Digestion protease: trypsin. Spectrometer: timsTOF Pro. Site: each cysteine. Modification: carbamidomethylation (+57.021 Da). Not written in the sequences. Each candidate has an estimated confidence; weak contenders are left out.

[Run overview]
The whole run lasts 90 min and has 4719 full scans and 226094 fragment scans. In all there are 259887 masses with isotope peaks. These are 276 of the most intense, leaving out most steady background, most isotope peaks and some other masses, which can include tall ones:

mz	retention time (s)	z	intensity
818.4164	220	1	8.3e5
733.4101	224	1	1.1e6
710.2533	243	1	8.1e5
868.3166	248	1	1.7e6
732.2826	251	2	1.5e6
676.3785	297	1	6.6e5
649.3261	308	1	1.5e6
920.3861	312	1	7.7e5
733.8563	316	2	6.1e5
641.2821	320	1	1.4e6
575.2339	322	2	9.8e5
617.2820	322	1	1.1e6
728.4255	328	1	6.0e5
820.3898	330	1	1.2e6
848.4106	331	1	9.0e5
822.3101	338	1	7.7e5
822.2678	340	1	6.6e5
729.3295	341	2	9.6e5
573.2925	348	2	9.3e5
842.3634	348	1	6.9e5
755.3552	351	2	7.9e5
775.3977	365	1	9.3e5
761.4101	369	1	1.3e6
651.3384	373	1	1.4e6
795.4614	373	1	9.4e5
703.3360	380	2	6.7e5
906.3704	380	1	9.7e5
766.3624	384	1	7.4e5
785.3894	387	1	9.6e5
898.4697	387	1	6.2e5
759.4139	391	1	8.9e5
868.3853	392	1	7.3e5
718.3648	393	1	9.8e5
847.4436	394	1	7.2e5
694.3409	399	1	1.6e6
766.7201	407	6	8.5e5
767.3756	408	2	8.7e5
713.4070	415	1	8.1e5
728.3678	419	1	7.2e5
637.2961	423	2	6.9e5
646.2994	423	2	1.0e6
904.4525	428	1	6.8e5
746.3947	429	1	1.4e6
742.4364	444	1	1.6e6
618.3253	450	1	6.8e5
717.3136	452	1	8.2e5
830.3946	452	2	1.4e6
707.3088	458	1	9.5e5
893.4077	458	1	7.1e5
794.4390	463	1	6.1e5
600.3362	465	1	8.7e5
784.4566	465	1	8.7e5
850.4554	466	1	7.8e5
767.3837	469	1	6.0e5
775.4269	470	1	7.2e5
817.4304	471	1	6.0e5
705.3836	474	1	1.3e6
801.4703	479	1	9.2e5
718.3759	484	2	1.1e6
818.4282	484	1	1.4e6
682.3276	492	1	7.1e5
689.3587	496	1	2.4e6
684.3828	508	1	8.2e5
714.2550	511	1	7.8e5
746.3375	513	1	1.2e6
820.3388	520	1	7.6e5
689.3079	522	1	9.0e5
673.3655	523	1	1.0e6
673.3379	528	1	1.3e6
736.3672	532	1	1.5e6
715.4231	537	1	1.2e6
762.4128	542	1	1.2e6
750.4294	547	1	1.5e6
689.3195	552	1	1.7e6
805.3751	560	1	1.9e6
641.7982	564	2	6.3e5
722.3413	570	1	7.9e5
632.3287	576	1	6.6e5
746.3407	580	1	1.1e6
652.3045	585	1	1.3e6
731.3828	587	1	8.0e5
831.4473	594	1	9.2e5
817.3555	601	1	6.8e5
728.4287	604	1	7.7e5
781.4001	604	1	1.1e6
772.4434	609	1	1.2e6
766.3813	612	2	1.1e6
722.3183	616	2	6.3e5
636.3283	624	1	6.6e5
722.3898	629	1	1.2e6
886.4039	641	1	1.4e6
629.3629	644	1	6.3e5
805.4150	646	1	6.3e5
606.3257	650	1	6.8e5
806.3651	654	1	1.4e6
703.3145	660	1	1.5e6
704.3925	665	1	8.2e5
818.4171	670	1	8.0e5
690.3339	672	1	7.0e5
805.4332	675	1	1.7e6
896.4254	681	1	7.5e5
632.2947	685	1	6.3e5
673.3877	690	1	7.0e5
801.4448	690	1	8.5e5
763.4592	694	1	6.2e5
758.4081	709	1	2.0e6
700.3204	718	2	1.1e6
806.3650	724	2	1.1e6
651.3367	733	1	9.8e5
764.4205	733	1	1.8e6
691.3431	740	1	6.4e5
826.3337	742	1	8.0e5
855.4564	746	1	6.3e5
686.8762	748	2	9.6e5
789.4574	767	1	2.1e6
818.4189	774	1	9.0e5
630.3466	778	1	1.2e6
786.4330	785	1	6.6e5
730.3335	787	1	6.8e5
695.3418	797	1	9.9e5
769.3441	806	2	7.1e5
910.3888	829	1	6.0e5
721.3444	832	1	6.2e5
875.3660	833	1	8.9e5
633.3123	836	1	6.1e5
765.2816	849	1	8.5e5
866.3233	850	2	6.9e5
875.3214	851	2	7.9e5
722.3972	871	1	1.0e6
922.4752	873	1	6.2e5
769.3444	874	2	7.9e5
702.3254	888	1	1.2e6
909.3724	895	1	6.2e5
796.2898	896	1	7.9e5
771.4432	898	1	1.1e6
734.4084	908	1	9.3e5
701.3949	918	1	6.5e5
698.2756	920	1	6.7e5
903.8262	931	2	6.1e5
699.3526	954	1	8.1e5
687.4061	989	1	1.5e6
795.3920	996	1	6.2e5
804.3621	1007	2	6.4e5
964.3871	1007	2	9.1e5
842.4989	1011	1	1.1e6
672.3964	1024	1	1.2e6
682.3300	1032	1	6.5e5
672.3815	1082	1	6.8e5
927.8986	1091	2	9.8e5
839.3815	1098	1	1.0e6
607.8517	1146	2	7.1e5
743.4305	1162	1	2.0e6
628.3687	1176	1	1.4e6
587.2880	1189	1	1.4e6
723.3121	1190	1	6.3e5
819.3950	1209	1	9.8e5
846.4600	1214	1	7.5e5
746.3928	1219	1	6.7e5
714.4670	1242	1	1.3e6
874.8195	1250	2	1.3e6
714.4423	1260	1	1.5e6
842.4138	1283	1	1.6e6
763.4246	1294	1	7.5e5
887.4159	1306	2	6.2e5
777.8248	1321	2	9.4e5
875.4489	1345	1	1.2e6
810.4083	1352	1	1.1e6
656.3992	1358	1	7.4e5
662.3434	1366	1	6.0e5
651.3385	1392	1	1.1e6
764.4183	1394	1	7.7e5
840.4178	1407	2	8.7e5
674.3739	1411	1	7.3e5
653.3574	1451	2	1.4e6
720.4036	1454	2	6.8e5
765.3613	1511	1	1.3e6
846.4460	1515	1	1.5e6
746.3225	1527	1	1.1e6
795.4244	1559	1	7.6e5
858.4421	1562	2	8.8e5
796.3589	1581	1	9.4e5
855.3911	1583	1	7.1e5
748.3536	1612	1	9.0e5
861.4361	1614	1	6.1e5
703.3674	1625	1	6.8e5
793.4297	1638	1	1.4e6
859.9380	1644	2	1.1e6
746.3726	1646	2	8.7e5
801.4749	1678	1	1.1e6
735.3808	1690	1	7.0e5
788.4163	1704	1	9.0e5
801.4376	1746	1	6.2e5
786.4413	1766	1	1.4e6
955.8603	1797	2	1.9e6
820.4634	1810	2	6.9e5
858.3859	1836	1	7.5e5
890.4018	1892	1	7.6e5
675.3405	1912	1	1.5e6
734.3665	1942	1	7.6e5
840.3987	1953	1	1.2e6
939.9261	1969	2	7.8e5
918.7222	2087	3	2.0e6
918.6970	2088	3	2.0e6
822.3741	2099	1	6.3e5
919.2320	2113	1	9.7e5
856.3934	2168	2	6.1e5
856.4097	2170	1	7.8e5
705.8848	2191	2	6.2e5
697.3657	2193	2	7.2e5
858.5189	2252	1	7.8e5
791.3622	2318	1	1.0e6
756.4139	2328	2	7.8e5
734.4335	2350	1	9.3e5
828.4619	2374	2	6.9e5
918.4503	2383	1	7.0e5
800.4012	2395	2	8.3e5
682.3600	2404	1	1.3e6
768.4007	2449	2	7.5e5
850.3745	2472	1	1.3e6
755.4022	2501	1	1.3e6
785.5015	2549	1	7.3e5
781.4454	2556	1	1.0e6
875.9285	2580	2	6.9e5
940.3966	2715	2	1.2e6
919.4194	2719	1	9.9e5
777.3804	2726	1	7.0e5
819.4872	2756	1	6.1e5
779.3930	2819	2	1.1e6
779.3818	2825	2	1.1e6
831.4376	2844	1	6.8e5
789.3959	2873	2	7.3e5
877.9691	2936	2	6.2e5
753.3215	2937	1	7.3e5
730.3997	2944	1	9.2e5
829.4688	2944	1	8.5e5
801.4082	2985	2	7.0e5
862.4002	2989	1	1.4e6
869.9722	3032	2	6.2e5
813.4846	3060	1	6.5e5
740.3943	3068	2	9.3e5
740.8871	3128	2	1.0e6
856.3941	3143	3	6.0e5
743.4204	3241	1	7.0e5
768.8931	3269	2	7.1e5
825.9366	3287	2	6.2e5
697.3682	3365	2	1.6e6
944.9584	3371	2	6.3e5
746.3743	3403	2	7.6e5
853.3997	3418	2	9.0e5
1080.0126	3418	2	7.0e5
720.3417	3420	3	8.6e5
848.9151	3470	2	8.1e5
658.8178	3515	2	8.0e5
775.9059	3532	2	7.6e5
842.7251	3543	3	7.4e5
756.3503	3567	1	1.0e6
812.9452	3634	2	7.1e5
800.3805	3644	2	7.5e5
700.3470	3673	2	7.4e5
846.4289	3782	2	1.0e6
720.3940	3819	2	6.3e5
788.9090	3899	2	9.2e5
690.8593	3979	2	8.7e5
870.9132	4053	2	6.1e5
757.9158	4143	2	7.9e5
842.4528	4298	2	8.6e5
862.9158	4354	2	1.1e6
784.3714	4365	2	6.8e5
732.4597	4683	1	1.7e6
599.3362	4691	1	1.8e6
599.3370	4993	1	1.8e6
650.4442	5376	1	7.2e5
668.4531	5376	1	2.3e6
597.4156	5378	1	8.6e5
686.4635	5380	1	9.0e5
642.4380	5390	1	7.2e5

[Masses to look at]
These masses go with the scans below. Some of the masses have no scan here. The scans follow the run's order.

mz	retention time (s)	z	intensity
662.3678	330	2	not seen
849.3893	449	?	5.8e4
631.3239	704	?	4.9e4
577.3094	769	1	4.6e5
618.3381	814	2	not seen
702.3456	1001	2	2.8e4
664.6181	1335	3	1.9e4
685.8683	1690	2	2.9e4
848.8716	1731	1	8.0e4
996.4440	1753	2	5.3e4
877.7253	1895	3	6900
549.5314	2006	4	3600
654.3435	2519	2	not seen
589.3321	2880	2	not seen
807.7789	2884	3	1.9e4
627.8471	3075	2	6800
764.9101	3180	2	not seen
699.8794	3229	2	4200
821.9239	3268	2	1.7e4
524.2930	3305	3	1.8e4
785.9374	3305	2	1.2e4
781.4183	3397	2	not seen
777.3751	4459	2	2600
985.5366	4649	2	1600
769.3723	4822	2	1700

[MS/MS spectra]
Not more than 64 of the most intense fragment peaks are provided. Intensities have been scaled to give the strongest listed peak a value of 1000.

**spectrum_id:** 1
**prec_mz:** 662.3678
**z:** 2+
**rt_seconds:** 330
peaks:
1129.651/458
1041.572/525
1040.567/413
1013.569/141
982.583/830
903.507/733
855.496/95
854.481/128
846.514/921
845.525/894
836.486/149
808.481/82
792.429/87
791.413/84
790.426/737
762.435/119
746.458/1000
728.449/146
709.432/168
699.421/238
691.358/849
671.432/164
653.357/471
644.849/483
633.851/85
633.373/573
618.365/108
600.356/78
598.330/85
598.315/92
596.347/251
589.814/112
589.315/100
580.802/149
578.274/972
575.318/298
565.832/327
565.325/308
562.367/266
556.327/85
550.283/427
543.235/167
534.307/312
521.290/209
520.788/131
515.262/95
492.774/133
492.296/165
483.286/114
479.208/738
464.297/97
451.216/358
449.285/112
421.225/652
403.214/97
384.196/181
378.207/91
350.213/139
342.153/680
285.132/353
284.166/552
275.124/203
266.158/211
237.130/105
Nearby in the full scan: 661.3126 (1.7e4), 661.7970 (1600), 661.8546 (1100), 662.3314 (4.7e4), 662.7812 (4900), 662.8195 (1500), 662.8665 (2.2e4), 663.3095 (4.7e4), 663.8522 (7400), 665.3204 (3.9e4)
First choice: GHFHVIVIHHK
Posterior probability: 99%
Next best: -
Fragment assignments:
- 746.46: y6
- 578.27: b5
- 845.53: y7
- 691.36: b6
- 982.58: y8
- 479.21: b4
- 790.43: b7
- 903.51: b8
- 342.15: b3
- 421.23: y3
- 633.37: y5
- 284.17: y2
- 1041.57: b9 iso1
- 653.36: prec-18^2
- 1129.65: y9
- 550.28: a5
- 1040.57: b9
- 451.22: a4
- 285.13: internal HF
- 565.83: y9^2 iso1
- 534.31: y4
- 565.33: y9^2
- 266.16: y2-18
- 384.20: internal FHV
- 350.21: internal HVI
- 520.79: b9^2
- 762.44: a7
- 483.29: y8-17^2
- 589.81: b10^2 iso1
- 449.29: internal HVIV
- 237.13: internal HV
- 589.32: b10^2
- 403.21: y3-18
- 633.85: y10^2

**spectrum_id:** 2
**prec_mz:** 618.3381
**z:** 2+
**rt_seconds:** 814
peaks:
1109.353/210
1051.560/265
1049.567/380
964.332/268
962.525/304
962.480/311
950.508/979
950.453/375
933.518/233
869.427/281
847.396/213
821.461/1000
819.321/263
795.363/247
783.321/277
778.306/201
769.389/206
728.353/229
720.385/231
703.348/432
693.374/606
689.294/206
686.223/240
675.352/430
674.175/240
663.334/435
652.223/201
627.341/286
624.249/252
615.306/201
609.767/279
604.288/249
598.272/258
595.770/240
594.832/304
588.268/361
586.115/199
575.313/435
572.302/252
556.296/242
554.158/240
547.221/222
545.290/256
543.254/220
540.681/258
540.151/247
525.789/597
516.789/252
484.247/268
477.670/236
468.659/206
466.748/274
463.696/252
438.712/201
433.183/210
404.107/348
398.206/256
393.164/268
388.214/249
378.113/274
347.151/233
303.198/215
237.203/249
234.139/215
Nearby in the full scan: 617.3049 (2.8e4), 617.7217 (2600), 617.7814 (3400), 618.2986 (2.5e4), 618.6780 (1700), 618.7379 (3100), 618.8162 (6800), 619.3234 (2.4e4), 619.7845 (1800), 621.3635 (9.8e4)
First choice: SVVEKTTSGISK
Posterior probability: 90%
Next best: -
Fragment assignments:
- 821.46: y8
- 950.51: y9
- 693.37: y7
- 1049.57: y10
- 466.75: y9-18^2
- 545.29: b11^2
- 347.15: internal TTSG

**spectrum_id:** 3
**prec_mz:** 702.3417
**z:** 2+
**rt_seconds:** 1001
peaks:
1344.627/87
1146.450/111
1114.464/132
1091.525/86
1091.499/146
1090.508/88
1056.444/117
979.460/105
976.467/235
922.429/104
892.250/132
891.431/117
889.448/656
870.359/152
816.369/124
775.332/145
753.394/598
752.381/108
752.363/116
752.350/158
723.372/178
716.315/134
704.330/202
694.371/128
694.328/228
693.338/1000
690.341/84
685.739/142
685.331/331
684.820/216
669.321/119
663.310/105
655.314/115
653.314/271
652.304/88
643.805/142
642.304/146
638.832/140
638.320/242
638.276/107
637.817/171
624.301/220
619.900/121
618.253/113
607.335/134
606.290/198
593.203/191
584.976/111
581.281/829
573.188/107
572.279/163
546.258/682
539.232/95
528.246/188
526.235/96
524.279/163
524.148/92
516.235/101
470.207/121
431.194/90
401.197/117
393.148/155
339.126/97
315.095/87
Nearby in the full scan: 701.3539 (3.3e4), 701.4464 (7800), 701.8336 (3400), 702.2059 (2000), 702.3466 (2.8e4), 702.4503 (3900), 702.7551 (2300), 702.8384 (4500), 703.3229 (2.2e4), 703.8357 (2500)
First choice: EIANSHVEYSVR
Posterior probability: 99%
Next best: -
Fragment assignments:
- 693.34: prec-18^2
- 581.28: y10^2
- 653.31: y5
- 638.32: y11^2 iso1
- 976.47: y8
- 637.82: y11^2
- 524.28: y4
- 752.38: y6
- 1090.51: y9

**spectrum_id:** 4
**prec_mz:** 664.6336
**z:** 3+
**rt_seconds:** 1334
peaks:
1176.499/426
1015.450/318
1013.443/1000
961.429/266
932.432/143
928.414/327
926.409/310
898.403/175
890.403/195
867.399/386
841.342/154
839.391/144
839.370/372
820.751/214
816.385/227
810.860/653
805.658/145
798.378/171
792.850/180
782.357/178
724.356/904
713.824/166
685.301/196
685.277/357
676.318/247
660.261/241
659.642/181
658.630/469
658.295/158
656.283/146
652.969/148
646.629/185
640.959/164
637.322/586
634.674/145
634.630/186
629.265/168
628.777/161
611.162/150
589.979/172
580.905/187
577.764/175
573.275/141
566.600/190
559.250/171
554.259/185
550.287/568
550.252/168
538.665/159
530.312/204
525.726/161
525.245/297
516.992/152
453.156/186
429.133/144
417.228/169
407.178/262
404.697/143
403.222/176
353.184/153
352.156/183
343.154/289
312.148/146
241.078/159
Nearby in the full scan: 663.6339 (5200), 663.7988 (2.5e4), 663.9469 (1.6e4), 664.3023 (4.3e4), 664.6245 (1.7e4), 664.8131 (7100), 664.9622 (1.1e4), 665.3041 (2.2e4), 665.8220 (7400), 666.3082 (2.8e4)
First choice: EELGHHIYSSDSSFEVR
Posterior probability: 99%
Next best: -
Fragment assignments:
- 1013.44: y9
- 724.36: y6
- 810.86: y14^2
- 637.32: y5
- 550.29: y4
- 658.63: prec-18^3
- 1176.50: y10
- 867.40: y15^2
- 926.41: y8
- 343.15: b6-18^2
- 961.43: b8-18
- 816.39: b7
- 685.30: b6-18
- 453.16: internal YSSD
- 352.16: b6^2
- 782.36: y13^2
- 403.22: y3
- 798.38: b7-18
- 713.82: y12^2
- 241.08: b2-18
- 839.39: y7

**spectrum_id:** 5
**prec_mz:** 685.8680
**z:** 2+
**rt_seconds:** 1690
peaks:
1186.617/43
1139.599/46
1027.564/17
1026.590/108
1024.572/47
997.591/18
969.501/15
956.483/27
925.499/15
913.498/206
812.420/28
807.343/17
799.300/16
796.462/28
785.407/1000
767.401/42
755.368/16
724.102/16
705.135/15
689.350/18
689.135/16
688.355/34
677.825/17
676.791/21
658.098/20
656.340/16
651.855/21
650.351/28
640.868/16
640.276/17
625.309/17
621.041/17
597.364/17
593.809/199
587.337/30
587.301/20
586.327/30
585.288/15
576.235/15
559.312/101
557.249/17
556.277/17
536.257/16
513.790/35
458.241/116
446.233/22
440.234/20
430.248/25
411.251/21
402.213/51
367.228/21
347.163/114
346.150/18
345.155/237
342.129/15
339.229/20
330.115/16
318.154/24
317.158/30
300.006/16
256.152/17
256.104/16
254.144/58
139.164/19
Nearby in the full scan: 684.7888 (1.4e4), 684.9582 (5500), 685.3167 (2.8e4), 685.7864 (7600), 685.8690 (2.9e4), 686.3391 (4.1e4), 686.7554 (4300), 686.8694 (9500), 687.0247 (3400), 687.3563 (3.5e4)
First choice: ALCLKPEIVN[Deamidated]GR
Posterior probability: 98%
Next best: -
Fragment assignments:
- 785.41: y7
- 345.16: b3
- 913.50: y8
- 593.81: y10^2
- 458.24: b4
- 347.16: y3
- 1026.59: y9
- 559.31: y5
- 402.21: internal CLK
- 1024.57: b9
- 1139.60: b10
- 1186.62: y10
- 767.40: y7-18
- 513.79: y9^2
- 688.36: y6
- 317.16: a3
- 586.33: b5
- 812.42: b7
- 650.35: y11^2
- 446.23: y4
- 440.23: b4-18
- 585.29: y10-17^2
- 925.50: b8

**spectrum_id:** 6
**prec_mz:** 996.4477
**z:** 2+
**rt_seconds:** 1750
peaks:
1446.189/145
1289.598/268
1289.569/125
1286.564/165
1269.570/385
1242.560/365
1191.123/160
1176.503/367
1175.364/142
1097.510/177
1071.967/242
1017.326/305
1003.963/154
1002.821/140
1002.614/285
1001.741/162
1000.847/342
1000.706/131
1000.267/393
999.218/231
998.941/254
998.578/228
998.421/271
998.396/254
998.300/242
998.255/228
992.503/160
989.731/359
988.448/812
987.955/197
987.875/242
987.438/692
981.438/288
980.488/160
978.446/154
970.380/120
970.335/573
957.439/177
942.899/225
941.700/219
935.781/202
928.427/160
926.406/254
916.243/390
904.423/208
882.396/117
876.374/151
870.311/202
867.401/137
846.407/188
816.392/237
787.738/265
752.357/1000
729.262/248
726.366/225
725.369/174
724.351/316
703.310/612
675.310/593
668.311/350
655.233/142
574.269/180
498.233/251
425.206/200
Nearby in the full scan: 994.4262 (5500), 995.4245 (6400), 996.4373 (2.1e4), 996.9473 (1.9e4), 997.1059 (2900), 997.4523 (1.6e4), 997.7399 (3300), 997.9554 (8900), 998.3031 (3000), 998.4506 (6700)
Same neutral mass as scan 4, at another charge, but 7 min later. Recurring here: that scan's b7, y6, y8, y10 and y15^2.
First choice: EELGHHIYSSDSSFEVR
Posterior probability: 55%
Next best: -
Fragment assignments:
- 987.44: prec-18^2
- 703.31: b6
- 675.31: a6
- 1176.50: y10
- 724.35: y6
- 1289.60: y11
- 926.41: y8
- 498.23: y9-18^2
- 816.39: b7
- 987.96: prec-17^2
- 867.40: y15^2

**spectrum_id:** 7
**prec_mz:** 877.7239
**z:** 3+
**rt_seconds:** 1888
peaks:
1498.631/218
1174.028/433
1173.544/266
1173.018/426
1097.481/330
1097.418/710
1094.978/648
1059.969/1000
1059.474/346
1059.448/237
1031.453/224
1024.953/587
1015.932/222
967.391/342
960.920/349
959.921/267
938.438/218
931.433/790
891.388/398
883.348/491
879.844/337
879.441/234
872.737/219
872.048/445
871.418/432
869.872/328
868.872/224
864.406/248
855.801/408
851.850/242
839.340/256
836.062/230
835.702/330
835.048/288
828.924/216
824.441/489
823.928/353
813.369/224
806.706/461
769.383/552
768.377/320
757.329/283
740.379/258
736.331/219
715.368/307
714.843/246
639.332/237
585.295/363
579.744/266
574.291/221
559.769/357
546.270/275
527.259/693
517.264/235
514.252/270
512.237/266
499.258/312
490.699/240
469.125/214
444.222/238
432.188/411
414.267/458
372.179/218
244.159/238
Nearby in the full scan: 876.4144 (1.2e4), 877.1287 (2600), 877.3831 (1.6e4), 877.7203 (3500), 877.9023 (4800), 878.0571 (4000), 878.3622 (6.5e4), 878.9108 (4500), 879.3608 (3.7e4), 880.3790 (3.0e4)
First choice: GASAGVAAQHSQCFAAWYGHCPGLK
Posterior probability: 90%
Next best: -
Fragment assignments:
- 931.43: y8
- 1094.98: y19^2
- 414.27: y4
- 872.05: prec-17^3
- 1173.02: y21^2
- 891.39: y15^2
- 585.30: b8
- 960.92: b19^2
- 1059.47: y18^2
- 768.38: y7
- 835.05: y23^3
- 514.25: b7
- 959.92: y16^2
- 574.29: y5

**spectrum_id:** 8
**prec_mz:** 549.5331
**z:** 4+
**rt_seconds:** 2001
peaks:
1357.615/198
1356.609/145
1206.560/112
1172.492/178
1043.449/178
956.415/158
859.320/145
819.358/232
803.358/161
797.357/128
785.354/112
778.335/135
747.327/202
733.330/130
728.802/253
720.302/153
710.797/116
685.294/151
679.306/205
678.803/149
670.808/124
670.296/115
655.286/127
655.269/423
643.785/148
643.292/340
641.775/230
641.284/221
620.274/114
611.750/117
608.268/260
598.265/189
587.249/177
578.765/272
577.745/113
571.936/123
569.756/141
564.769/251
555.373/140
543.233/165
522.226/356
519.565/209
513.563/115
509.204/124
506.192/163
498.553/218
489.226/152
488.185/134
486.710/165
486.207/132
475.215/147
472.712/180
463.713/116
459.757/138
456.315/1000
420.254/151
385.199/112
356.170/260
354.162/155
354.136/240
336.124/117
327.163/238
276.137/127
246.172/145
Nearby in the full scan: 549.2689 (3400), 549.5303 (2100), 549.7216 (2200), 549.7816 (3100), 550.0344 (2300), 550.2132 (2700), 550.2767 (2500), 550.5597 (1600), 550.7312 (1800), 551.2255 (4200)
First choice: AISHEHSPS[Dehydrated]DLEAHFVPLVK
Posterior probability: 10%
Next best: AISHEHSPSD[Dehydrated]LEAHFVPLVK, probability 10%; AISHEHS[Dehydrated]PSDLEAHFVPLVK, probability 5%; AIS[Dehydrated]HEHSPSDLEAHFVPLVK, probability 5%
These differ only in where the modification sits.
Fragment assignments, assuming the first:
- 456.32: y4
- 522.23: b10^2
- 643.29: b12^2
- 578.77: b11^2
- 356.17: internal AHF
- 354.14: internal SHE
- 498.55: b14^3
- 679.31: b13^2 iso1
- 747.33: b14^2
- 1357.62: b13 iso1
- 1043.45: b10
- 420.25: y7^2
- 678.80: b13^2
- 1356.61: b13
- 569.76: b11-18^2
- 555.37: y5

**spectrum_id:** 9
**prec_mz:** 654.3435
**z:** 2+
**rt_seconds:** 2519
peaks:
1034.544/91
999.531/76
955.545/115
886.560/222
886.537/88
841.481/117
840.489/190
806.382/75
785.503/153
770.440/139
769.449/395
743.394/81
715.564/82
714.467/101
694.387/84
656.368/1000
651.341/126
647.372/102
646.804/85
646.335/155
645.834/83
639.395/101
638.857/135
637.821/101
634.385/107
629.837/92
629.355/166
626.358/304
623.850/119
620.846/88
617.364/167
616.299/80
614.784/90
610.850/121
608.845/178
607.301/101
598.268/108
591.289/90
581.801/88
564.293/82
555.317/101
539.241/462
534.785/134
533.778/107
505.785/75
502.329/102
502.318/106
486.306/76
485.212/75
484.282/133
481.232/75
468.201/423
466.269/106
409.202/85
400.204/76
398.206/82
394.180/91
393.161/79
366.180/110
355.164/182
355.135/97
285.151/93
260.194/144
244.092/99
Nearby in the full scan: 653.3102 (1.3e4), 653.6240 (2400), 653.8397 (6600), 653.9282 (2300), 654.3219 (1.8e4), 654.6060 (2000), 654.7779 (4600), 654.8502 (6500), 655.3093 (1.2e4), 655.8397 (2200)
First choice: [Gln->pyro-Glu]-QLENALTAHLSK
Posterior probability: 99%
Next best: -
Fragment assignments:
- 656.37: y6
- 539.24: b5
- 468.20: b4
- 769.45: y7
- 840.49: y8
- 484.28: y4
- 533.78: y10-17^2
- 466.27: y4-18
- 555.32: y5
- 645.83: prec-17^2
- 481.23: b9^2
- 806.38: b8-18

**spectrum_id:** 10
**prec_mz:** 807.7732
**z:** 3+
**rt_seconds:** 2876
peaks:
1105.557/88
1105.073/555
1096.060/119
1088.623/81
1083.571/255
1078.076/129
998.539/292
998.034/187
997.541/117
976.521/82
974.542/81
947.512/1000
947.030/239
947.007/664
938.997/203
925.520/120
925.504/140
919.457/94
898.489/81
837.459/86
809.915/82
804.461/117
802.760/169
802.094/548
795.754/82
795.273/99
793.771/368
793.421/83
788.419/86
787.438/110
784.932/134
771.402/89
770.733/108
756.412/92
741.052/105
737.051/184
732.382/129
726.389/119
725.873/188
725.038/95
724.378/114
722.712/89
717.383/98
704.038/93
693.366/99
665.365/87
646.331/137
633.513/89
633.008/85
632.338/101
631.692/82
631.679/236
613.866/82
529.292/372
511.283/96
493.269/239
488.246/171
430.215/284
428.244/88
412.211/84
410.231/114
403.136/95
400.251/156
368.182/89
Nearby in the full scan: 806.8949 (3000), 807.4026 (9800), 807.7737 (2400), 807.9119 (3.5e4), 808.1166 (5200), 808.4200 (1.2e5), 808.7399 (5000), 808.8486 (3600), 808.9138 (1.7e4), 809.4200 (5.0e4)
First choice: no peptide assigned

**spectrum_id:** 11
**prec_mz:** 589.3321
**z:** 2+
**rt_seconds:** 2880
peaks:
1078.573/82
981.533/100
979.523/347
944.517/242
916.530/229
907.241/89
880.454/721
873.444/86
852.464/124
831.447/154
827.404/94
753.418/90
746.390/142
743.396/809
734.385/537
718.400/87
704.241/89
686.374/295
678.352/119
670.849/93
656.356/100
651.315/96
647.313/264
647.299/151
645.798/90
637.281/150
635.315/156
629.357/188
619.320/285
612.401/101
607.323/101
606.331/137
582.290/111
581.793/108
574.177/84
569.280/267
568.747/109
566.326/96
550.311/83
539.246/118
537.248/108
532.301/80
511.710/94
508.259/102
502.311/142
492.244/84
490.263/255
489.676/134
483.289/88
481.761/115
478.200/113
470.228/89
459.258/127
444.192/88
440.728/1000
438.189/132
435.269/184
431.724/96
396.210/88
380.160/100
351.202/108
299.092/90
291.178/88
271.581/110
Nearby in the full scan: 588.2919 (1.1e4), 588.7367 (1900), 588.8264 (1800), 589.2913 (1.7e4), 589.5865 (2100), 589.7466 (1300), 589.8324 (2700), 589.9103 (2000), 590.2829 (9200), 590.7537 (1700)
First choice: VVVHGGGAGPISK
Posterior probability: 99%
Next best: -
Fragment assignments:
- 440.73: y10^2
- 743.40: y9
- 880.45: y10
- 734.39: b9
- 979.52: y11
- 686.37: y8
- 490.26: y11^2
- 944.52: b11
- 916.53: a11
- 629.36: y7
- 435.27: b4
- 831.45: b10
- 606.33: b7
- 431.72: y10-18^2
- 483.29: y5-18
- 1078.57: y12

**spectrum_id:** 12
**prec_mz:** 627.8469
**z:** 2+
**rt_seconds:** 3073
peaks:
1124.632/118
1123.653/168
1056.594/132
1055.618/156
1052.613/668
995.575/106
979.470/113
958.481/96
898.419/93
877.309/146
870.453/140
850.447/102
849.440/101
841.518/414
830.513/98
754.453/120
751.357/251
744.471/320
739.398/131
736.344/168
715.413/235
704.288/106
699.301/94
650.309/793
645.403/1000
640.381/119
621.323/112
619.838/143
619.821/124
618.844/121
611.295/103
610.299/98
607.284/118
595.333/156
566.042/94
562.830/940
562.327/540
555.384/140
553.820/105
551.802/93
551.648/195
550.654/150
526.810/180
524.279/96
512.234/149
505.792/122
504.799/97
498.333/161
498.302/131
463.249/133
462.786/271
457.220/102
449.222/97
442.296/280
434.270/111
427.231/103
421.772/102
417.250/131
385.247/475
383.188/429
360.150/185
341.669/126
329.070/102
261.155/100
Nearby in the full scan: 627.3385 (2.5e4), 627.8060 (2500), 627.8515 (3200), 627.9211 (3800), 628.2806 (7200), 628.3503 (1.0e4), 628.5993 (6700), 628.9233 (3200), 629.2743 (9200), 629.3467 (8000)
First choice: MAGAT[Dehydrated]PVFIPLR
Posterior probability: 90%
Next best: -
Fragment assignments:
- 645.40: y5
- 1052.61: y10
- 562.33: y11^2
- 385.25: y3
- 841.52: y7
- 744.47: y6
- 462.79: y8^2
- 526.81: y10^2
- 1123.65: y11
- 498.33: y4
- 870.45: b9
- 498.30: y9^2
- 618.84: prec-18^2
- 553.82: y11-17^2
- 427.23: internal T[Dehydrated]PVF
- 610.30: b7

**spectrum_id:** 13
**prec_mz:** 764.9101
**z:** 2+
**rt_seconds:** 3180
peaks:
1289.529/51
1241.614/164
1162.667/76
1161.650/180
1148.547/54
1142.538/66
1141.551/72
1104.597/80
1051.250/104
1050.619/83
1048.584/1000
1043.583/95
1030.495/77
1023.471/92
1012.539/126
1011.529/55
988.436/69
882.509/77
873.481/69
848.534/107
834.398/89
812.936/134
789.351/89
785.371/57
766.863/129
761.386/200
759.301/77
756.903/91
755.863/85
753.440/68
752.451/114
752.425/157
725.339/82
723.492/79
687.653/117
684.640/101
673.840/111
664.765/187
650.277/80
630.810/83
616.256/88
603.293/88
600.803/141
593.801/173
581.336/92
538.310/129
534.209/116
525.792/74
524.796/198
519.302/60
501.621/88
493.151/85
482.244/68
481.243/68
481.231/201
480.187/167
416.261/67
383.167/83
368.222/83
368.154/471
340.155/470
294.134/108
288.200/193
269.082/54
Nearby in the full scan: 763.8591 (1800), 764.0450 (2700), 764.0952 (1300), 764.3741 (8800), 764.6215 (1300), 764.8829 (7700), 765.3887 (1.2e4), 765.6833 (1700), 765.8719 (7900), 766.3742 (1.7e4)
First choice: N[Ammonia-loss]NGVLPAQLHVDLR
Posterior probability: 20%
Next best: NN[Ammonia-loss]GVLPAQLHVDLR, probability 20%
These differ only in where the modification sits.
Fragment assignments, assuming the first:
- 1048.58: y9
- 368.15: b4
- 524.80: y9^2
- 288.20: y2
- 1161.65: y10
- 1241.61: b12
- 752.45: y6
- 581.34: y10^2
- 481.24: b5
- 269.08: b3

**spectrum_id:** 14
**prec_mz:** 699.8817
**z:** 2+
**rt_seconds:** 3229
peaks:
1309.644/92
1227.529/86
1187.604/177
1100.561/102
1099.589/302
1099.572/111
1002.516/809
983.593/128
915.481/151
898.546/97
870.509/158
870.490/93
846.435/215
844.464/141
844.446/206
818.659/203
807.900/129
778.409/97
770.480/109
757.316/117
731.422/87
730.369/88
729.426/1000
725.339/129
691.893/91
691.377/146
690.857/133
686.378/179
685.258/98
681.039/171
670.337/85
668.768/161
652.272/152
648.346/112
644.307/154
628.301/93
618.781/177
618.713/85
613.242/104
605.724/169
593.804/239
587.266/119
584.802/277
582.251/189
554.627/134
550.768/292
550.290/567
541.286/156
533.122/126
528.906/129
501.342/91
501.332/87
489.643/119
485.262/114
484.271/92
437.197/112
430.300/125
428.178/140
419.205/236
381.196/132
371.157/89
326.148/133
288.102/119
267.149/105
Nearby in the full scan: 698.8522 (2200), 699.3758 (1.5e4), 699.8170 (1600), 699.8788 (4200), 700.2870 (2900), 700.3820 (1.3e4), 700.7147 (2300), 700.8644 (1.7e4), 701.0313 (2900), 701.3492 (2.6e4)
First choice: VLSPSADPMAGLLK
Posterior probability: 99%
Next best: -
Fragment assignments:
- 729.43: y7
- 1002.52: y10
- 550.29: y11^2
- 1099.59: y11
- 584.80: y12-18^2
- 593.80: y12^2
- 541.29: y11-18^2
- 915.48: y9
- 691.38: prec-17^2
- 844.46: y8
- 430.30: y4
- 484.27: b5
- 501.34: y5
- 670.34: b7

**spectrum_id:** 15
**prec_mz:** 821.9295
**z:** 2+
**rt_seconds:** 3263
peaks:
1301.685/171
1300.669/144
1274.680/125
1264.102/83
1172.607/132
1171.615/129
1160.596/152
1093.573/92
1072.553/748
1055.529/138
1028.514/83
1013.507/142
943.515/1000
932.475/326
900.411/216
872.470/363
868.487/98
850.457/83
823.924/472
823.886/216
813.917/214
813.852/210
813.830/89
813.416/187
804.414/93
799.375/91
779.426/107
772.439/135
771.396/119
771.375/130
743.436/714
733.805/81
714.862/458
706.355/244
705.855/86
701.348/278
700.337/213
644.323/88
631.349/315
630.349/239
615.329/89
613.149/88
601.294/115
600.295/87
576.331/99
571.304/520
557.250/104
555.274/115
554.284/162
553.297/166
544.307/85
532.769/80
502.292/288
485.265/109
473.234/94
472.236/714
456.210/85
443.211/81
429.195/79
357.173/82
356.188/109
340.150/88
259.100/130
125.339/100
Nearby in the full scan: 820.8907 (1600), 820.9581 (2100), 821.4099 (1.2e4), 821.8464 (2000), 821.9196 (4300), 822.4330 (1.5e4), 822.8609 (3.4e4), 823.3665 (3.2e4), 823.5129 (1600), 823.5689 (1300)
First choice: TLQEVEAELQNLQK
Posterior probability: 99%
Next best: -
Fragment assignments:
- 943.52: y8
- 1072.55: y9
- 472.24: b4
- 743.44: y6
- 571.30: b5
- 714.86: y12^2
- 872.47: y7
- 502.29: y4
- 706.36: y12-17^2
- 630.35: y5
- 900.41: b8
- 813.92: prec-17^2 iso1
- 700.34: b6
- 813.42: prec-17^2
- 553.30: b5-18
- 554.28: b5-17
- 1300.67: y11
- 1013.51: b9
- 1055.53: y9-17
- 1171.62: y10
- 771.40: b7
- 485.27: y4-17
- 356.19: internal LQN
- 705.86: y12-18^2
- 357.17: internal QEV
- 443.21: internal EAEL
- 429.20: internal EVEA

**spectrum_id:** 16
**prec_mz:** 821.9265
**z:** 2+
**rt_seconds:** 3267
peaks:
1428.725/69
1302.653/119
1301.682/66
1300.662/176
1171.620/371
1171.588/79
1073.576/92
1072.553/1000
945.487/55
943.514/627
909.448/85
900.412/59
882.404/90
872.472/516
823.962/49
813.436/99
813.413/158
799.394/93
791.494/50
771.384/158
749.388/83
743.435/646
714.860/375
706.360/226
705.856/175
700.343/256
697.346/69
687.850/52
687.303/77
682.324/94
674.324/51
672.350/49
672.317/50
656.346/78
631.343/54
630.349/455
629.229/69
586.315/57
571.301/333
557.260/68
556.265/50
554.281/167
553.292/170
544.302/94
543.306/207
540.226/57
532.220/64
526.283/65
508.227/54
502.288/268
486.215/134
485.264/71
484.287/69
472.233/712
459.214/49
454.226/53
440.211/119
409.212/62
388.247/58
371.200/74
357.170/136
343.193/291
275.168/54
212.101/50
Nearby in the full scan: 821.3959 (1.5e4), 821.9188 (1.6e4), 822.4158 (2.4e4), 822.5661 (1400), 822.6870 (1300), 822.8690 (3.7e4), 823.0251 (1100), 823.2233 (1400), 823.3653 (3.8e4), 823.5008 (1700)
The same precursor as scan 15 and at about the same time. Shared peaks include scan 15's y5, y6, y7, y8, y9, y10, y11 and y12^2.
First choice: TLQEVEAELQNLQK
Posterior probability: 99%
Next best: -
Fragment assignments:
- 1072.55: y9
- 472.23: b4
- 743.44: y6
- 943.51: y8
- 872.47: y7
- 630.35: y5
- 714.86: y12^2
- 1171.62: y10
- 571.30: b5
- 343.19: b3
- 502.29: y4
- 700.34: b6
- 706.36: y12-18^2 iso1
- 543.31: a5
- 1300.66: y11
- 705.86: y12-18^2
- 553.29: b5-18
- 554.28: b5-17
- 771.38: b7
- 813.41: prec-17^2
- 357.17: internal QEV
- 486.22: internal QEVE
- 682.32: b6-18
- 882.40: b8-18
- 485.26: y4-17
- 1428.73: y12
- 900.41: b8
- 388.25: y3
- 586.32: y10^2
- 275.17: y2
- 454.23: b4-18
- 672.35: a6

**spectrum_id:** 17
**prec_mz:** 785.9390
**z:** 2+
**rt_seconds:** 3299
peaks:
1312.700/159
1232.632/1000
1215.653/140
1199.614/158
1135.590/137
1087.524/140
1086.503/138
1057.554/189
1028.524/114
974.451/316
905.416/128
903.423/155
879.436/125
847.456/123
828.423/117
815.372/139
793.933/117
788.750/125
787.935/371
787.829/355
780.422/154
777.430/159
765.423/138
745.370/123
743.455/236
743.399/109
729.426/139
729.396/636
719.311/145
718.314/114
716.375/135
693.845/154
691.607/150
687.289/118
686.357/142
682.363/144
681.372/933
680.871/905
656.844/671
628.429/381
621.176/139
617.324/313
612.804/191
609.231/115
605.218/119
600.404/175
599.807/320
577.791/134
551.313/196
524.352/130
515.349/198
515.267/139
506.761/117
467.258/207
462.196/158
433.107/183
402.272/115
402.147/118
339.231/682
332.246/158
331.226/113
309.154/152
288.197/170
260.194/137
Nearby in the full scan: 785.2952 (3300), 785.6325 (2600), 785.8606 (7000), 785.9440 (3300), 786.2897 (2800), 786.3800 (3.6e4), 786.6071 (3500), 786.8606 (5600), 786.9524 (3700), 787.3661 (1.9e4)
First choice: LPKPDYNDLLAAIK
Posterior probability: 99%
Next best: -
Fragment assignments:
- 1232.63: y11
- 681.37: y12^2 iso1
- 680.87: y12^2
- 339.23: b3
- 729.40: y13^2
- 628.43: y6
- 743.46: y7
- 515.35: y5
- 551.31: b5
- 777.43: prec-17^2
- 260.19: y2
- 1135.59: y10
- 605.22: internal PDYND
- 828.42: b7
- 402.27: y4
- 331.23: y3

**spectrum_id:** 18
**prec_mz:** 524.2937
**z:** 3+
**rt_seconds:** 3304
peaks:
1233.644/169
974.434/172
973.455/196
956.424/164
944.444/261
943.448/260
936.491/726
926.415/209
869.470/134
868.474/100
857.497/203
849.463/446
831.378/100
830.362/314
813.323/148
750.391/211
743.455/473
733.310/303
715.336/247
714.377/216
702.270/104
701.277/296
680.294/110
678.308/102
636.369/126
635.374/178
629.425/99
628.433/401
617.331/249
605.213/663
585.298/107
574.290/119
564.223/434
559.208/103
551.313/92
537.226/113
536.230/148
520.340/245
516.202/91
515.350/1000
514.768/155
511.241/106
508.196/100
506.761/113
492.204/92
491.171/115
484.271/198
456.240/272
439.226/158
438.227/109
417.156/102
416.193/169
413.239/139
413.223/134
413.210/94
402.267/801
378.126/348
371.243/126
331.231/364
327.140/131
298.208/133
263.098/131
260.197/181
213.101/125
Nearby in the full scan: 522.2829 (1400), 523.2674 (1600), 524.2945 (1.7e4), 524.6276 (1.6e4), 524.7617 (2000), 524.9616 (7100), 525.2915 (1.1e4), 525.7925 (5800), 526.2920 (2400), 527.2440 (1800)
Same neutral mass as scan 17, in a different charge state and at about the same time. Shared peaks include scan 17's b5, y2, y3, y4, y5, y6 and y7.
First choice: LPKPDYNDLLAAIK
Posterior probability: 99%
Next best: -
Fragment assignments:
- 515.35: y5
- 402.27: y4
- 605.21: internal PDYND
- 743.46: y7
- 628.43: y6
- 331.23: y3
- 456.24: internal NDLL
- 944.44: b8 iso1
- 943.45: b8
- 715.34: internal PKPDYN
- 714.38: b6
- 926.42: b8-17
- 857.50: y8
- 260.20: y2
- 298.21: internal LLA
- 438.23: internal PKPD
- 551.31: b5

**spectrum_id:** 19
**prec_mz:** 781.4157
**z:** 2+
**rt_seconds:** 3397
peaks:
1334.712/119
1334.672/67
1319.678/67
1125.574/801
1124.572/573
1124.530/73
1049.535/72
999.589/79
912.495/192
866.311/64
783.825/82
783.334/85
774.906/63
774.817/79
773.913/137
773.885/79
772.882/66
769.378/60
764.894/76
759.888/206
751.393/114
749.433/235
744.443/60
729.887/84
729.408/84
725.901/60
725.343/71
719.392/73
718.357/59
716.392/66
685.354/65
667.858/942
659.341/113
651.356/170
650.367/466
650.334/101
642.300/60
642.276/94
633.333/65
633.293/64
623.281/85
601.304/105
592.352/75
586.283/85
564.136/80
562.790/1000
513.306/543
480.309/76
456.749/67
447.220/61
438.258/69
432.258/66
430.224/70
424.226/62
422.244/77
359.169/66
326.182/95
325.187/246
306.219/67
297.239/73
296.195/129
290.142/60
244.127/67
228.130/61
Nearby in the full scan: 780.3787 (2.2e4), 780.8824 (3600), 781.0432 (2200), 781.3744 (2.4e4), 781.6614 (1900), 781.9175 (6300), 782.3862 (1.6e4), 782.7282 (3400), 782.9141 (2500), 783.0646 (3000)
First choice: NLPLPDYVHPQLR
Posterior probability: 99%
Next best: -
Fragment assignments:
- 562.79: y9^2
- 667.86: y11^2
- 1125.57: y9 iso1
- 1124.57: y9
- 513.31: y4
- 650.37: y5
- 325.19: b3
- 749.43: y6
- 912.50: y7
- 1334.71: y11
- 659.34: y11-17^2
- 650.33: b6
- 586.28: internal PLPDY
- 1049.54: b9
- 456.75: y7^2
- 685.35: b12-18^2
- 633.33: y5-17
- 228.13: b2

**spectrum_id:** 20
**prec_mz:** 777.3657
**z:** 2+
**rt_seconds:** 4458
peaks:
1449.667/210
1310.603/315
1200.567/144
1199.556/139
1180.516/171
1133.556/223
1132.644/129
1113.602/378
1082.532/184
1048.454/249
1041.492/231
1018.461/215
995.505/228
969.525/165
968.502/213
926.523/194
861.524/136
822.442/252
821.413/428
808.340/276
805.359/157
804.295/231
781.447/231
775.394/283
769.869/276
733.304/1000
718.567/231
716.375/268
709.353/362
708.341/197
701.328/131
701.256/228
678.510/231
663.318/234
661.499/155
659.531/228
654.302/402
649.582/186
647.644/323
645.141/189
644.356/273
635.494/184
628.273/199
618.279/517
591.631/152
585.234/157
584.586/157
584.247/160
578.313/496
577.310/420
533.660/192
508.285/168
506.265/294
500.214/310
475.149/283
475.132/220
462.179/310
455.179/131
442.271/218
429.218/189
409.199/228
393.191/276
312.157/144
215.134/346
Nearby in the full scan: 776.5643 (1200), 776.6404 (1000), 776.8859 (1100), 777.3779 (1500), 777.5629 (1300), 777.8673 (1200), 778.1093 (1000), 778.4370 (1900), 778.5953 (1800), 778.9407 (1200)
First choice: DLQDNFLMALAM[Oxidation]R
Posterior probability: 99%
Next best: -
Fragment assignments:
- 733.30: b6
- 821.41: y7
- 577.31: y5
- 654.30: y11-18^2
- 506.27: y4
- 393.19: y3
- 1048.45: b9
- 663.32: y11^2
- 442.27: y4-64
- 968.50: y8
- 708.34: y6
- 1082.53: y9
- 1180.52: y10-17
- 455.18: b4-17

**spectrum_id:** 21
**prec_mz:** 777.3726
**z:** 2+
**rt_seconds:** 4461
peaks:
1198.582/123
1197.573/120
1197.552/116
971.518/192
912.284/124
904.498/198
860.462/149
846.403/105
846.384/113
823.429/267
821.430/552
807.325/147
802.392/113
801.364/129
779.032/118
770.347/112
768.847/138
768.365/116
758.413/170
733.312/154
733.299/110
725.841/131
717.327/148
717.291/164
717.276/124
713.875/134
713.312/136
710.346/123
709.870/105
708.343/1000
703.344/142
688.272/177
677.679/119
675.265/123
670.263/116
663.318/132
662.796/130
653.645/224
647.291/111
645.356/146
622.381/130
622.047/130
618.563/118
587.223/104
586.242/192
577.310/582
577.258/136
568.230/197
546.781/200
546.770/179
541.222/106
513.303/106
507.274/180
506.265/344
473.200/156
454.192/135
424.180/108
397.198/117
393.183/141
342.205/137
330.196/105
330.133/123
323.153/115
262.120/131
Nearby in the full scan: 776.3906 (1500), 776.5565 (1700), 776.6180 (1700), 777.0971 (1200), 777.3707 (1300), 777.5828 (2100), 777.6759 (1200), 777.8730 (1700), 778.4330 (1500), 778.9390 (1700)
Same precursor as scan 20 and at about the same time. Recurring here: that scan's b6, y5, y6, y7 and y11^2.
First choice: DLQDNFLMALAM[Oxidation]R
Posterior probability: 99%
Next best: -
Fragment assignments:
- 708.34: y6
- 577.31: y5
- 821.43: y7
- 904.50: y8-64
- 568.23: b5-18
- 586.24: b5
- 733.31: b6
- 454.19: b4-18
- 663.32: y11^2
- 1198.58: y10 iso1
- 1197.57: y10
- 768.37: prec-18^2
- 846.40: b7

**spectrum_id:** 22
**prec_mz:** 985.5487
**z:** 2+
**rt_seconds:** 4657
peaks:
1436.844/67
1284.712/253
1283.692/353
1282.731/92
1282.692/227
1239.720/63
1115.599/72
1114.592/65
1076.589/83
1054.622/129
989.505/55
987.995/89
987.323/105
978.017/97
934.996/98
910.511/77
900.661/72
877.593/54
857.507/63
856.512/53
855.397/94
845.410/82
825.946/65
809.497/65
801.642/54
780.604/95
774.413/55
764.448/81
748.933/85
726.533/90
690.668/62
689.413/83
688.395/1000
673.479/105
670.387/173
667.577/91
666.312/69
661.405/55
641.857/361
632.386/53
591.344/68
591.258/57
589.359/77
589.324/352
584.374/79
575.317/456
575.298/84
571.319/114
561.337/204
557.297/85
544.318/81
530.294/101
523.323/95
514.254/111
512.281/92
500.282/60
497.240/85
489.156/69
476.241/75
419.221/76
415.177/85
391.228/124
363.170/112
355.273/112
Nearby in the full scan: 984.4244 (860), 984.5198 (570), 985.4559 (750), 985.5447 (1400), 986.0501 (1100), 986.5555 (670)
First choice: GISAFLVPMPTPGLTLGK[Carbamyl]K
Posterior probability: 20%
Next best: GISAFLVPMPTPGLTLGKK[Carbamyl], probability 15%
These differ only in where the modification sits.
Fragment assignments, assuming the first:
- 688.40: b7
- 641.86: y12^2
- 589.32: b6
- 561.34: a6
- 670.39: b7-18
- 1054.62: y10
- 571.32: b6-18
- 1282.73: y12
- 589.36: y5
- 419.22: internal ISAF
- 476.24: b5
- 1115.60: b11 iso1
- 1114.59: b11
- 856.51: y8

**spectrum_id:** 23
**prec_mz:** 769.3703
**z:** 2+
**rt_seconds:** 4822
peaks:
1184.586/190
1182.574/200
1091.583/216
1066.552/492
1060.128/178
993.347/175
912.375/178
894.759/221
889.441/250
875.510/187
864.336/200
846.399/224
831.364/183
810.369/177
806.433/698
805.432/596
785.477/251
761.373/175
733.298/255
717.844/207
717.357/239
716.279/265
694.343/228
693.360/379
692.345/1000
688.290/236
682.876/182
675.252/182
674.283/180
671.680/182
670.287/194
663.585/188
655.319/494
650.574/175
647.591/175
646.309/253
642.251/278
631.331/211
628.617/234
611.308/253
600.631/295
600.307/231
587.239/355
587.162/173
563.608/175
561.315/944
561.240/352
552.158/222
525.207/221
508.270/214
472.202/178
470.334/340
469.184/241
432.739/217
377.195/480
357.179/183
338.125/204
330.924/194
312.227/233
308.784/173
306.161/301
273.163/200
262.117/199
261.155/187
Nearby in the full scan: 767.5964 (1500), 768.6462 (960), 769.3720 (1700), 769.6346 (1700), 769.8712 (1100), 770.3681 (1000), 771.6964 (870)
Relative to scan 20, this peptide measures about 15.99 Da lighter. Moved by the same mass: scan 20's y3 to 377.20, y5 to 561.32, y6 to 692.35, y7 to 805.43, y9 to 1066.55.
First choice: DLQDNFLMALAMR
Posterior probability: 99%
Next best: -
Fragment assignments:
- 692.35: y6
- 561.32: y5
- 805.43: y7
- 655.32: y11^2
- 1066.55: y9
- 377.20: y3
- 306.16: y2
- 716.28: b6-17
- 646.31: y11-18^2
- 846.40: b7
- 357.18: b3
- 472.20: b4

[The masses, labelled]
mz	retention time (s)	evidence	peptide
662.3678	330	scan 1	GHFHVIVIHHK
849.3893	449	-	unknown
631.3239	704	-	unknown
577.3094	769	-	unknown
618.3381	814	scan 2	SVVEKTTSGISK
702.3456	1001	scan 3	EIANSHVEYSVR
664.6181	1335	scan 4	EELGHHIYSSDSSFEVR
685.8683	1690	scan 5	ALCLKPEIVN[Deamidated]GR
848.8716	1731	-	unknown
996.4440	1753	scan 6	EELGHHIYSSDSSFEVR (uncertain)
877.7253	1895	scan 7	GASAGVAAQHSQCFAAWYGHCPGLK
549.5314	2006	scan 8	AISHEHSPS[Dehydrated]DLEAHFVPLVK (only a guess)
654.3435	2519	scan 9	[Gln->pyro-Glu]-QLENALTAHLSK
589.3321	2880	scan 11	VVVHGGGAGPISK
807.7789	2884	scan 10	unknown
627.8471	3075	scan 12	MAGAT[Dehydrated]PVFIPLR
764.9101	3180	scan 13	N[Ammonia-loss]NGVLPAQLHVDLR (only a guess)
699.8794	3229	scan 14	VLSPSADPMAGLLK
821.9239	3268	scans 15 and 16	TLQEVEAELQNLQK
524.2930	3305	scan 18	LPKPDYNDLLAAIK
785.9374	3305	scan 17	LPKPDYNDLLAAIK
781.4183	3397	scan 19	NLPLPDYVHPQLR
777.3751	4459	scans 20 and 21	DLQDNFLMALAM[Oxidation]R
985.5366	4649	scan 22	GISAFLVPMPTPGLTLGK[Carbamyl]K (only a guess)
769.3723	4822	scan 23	DLQDNFLMALAMR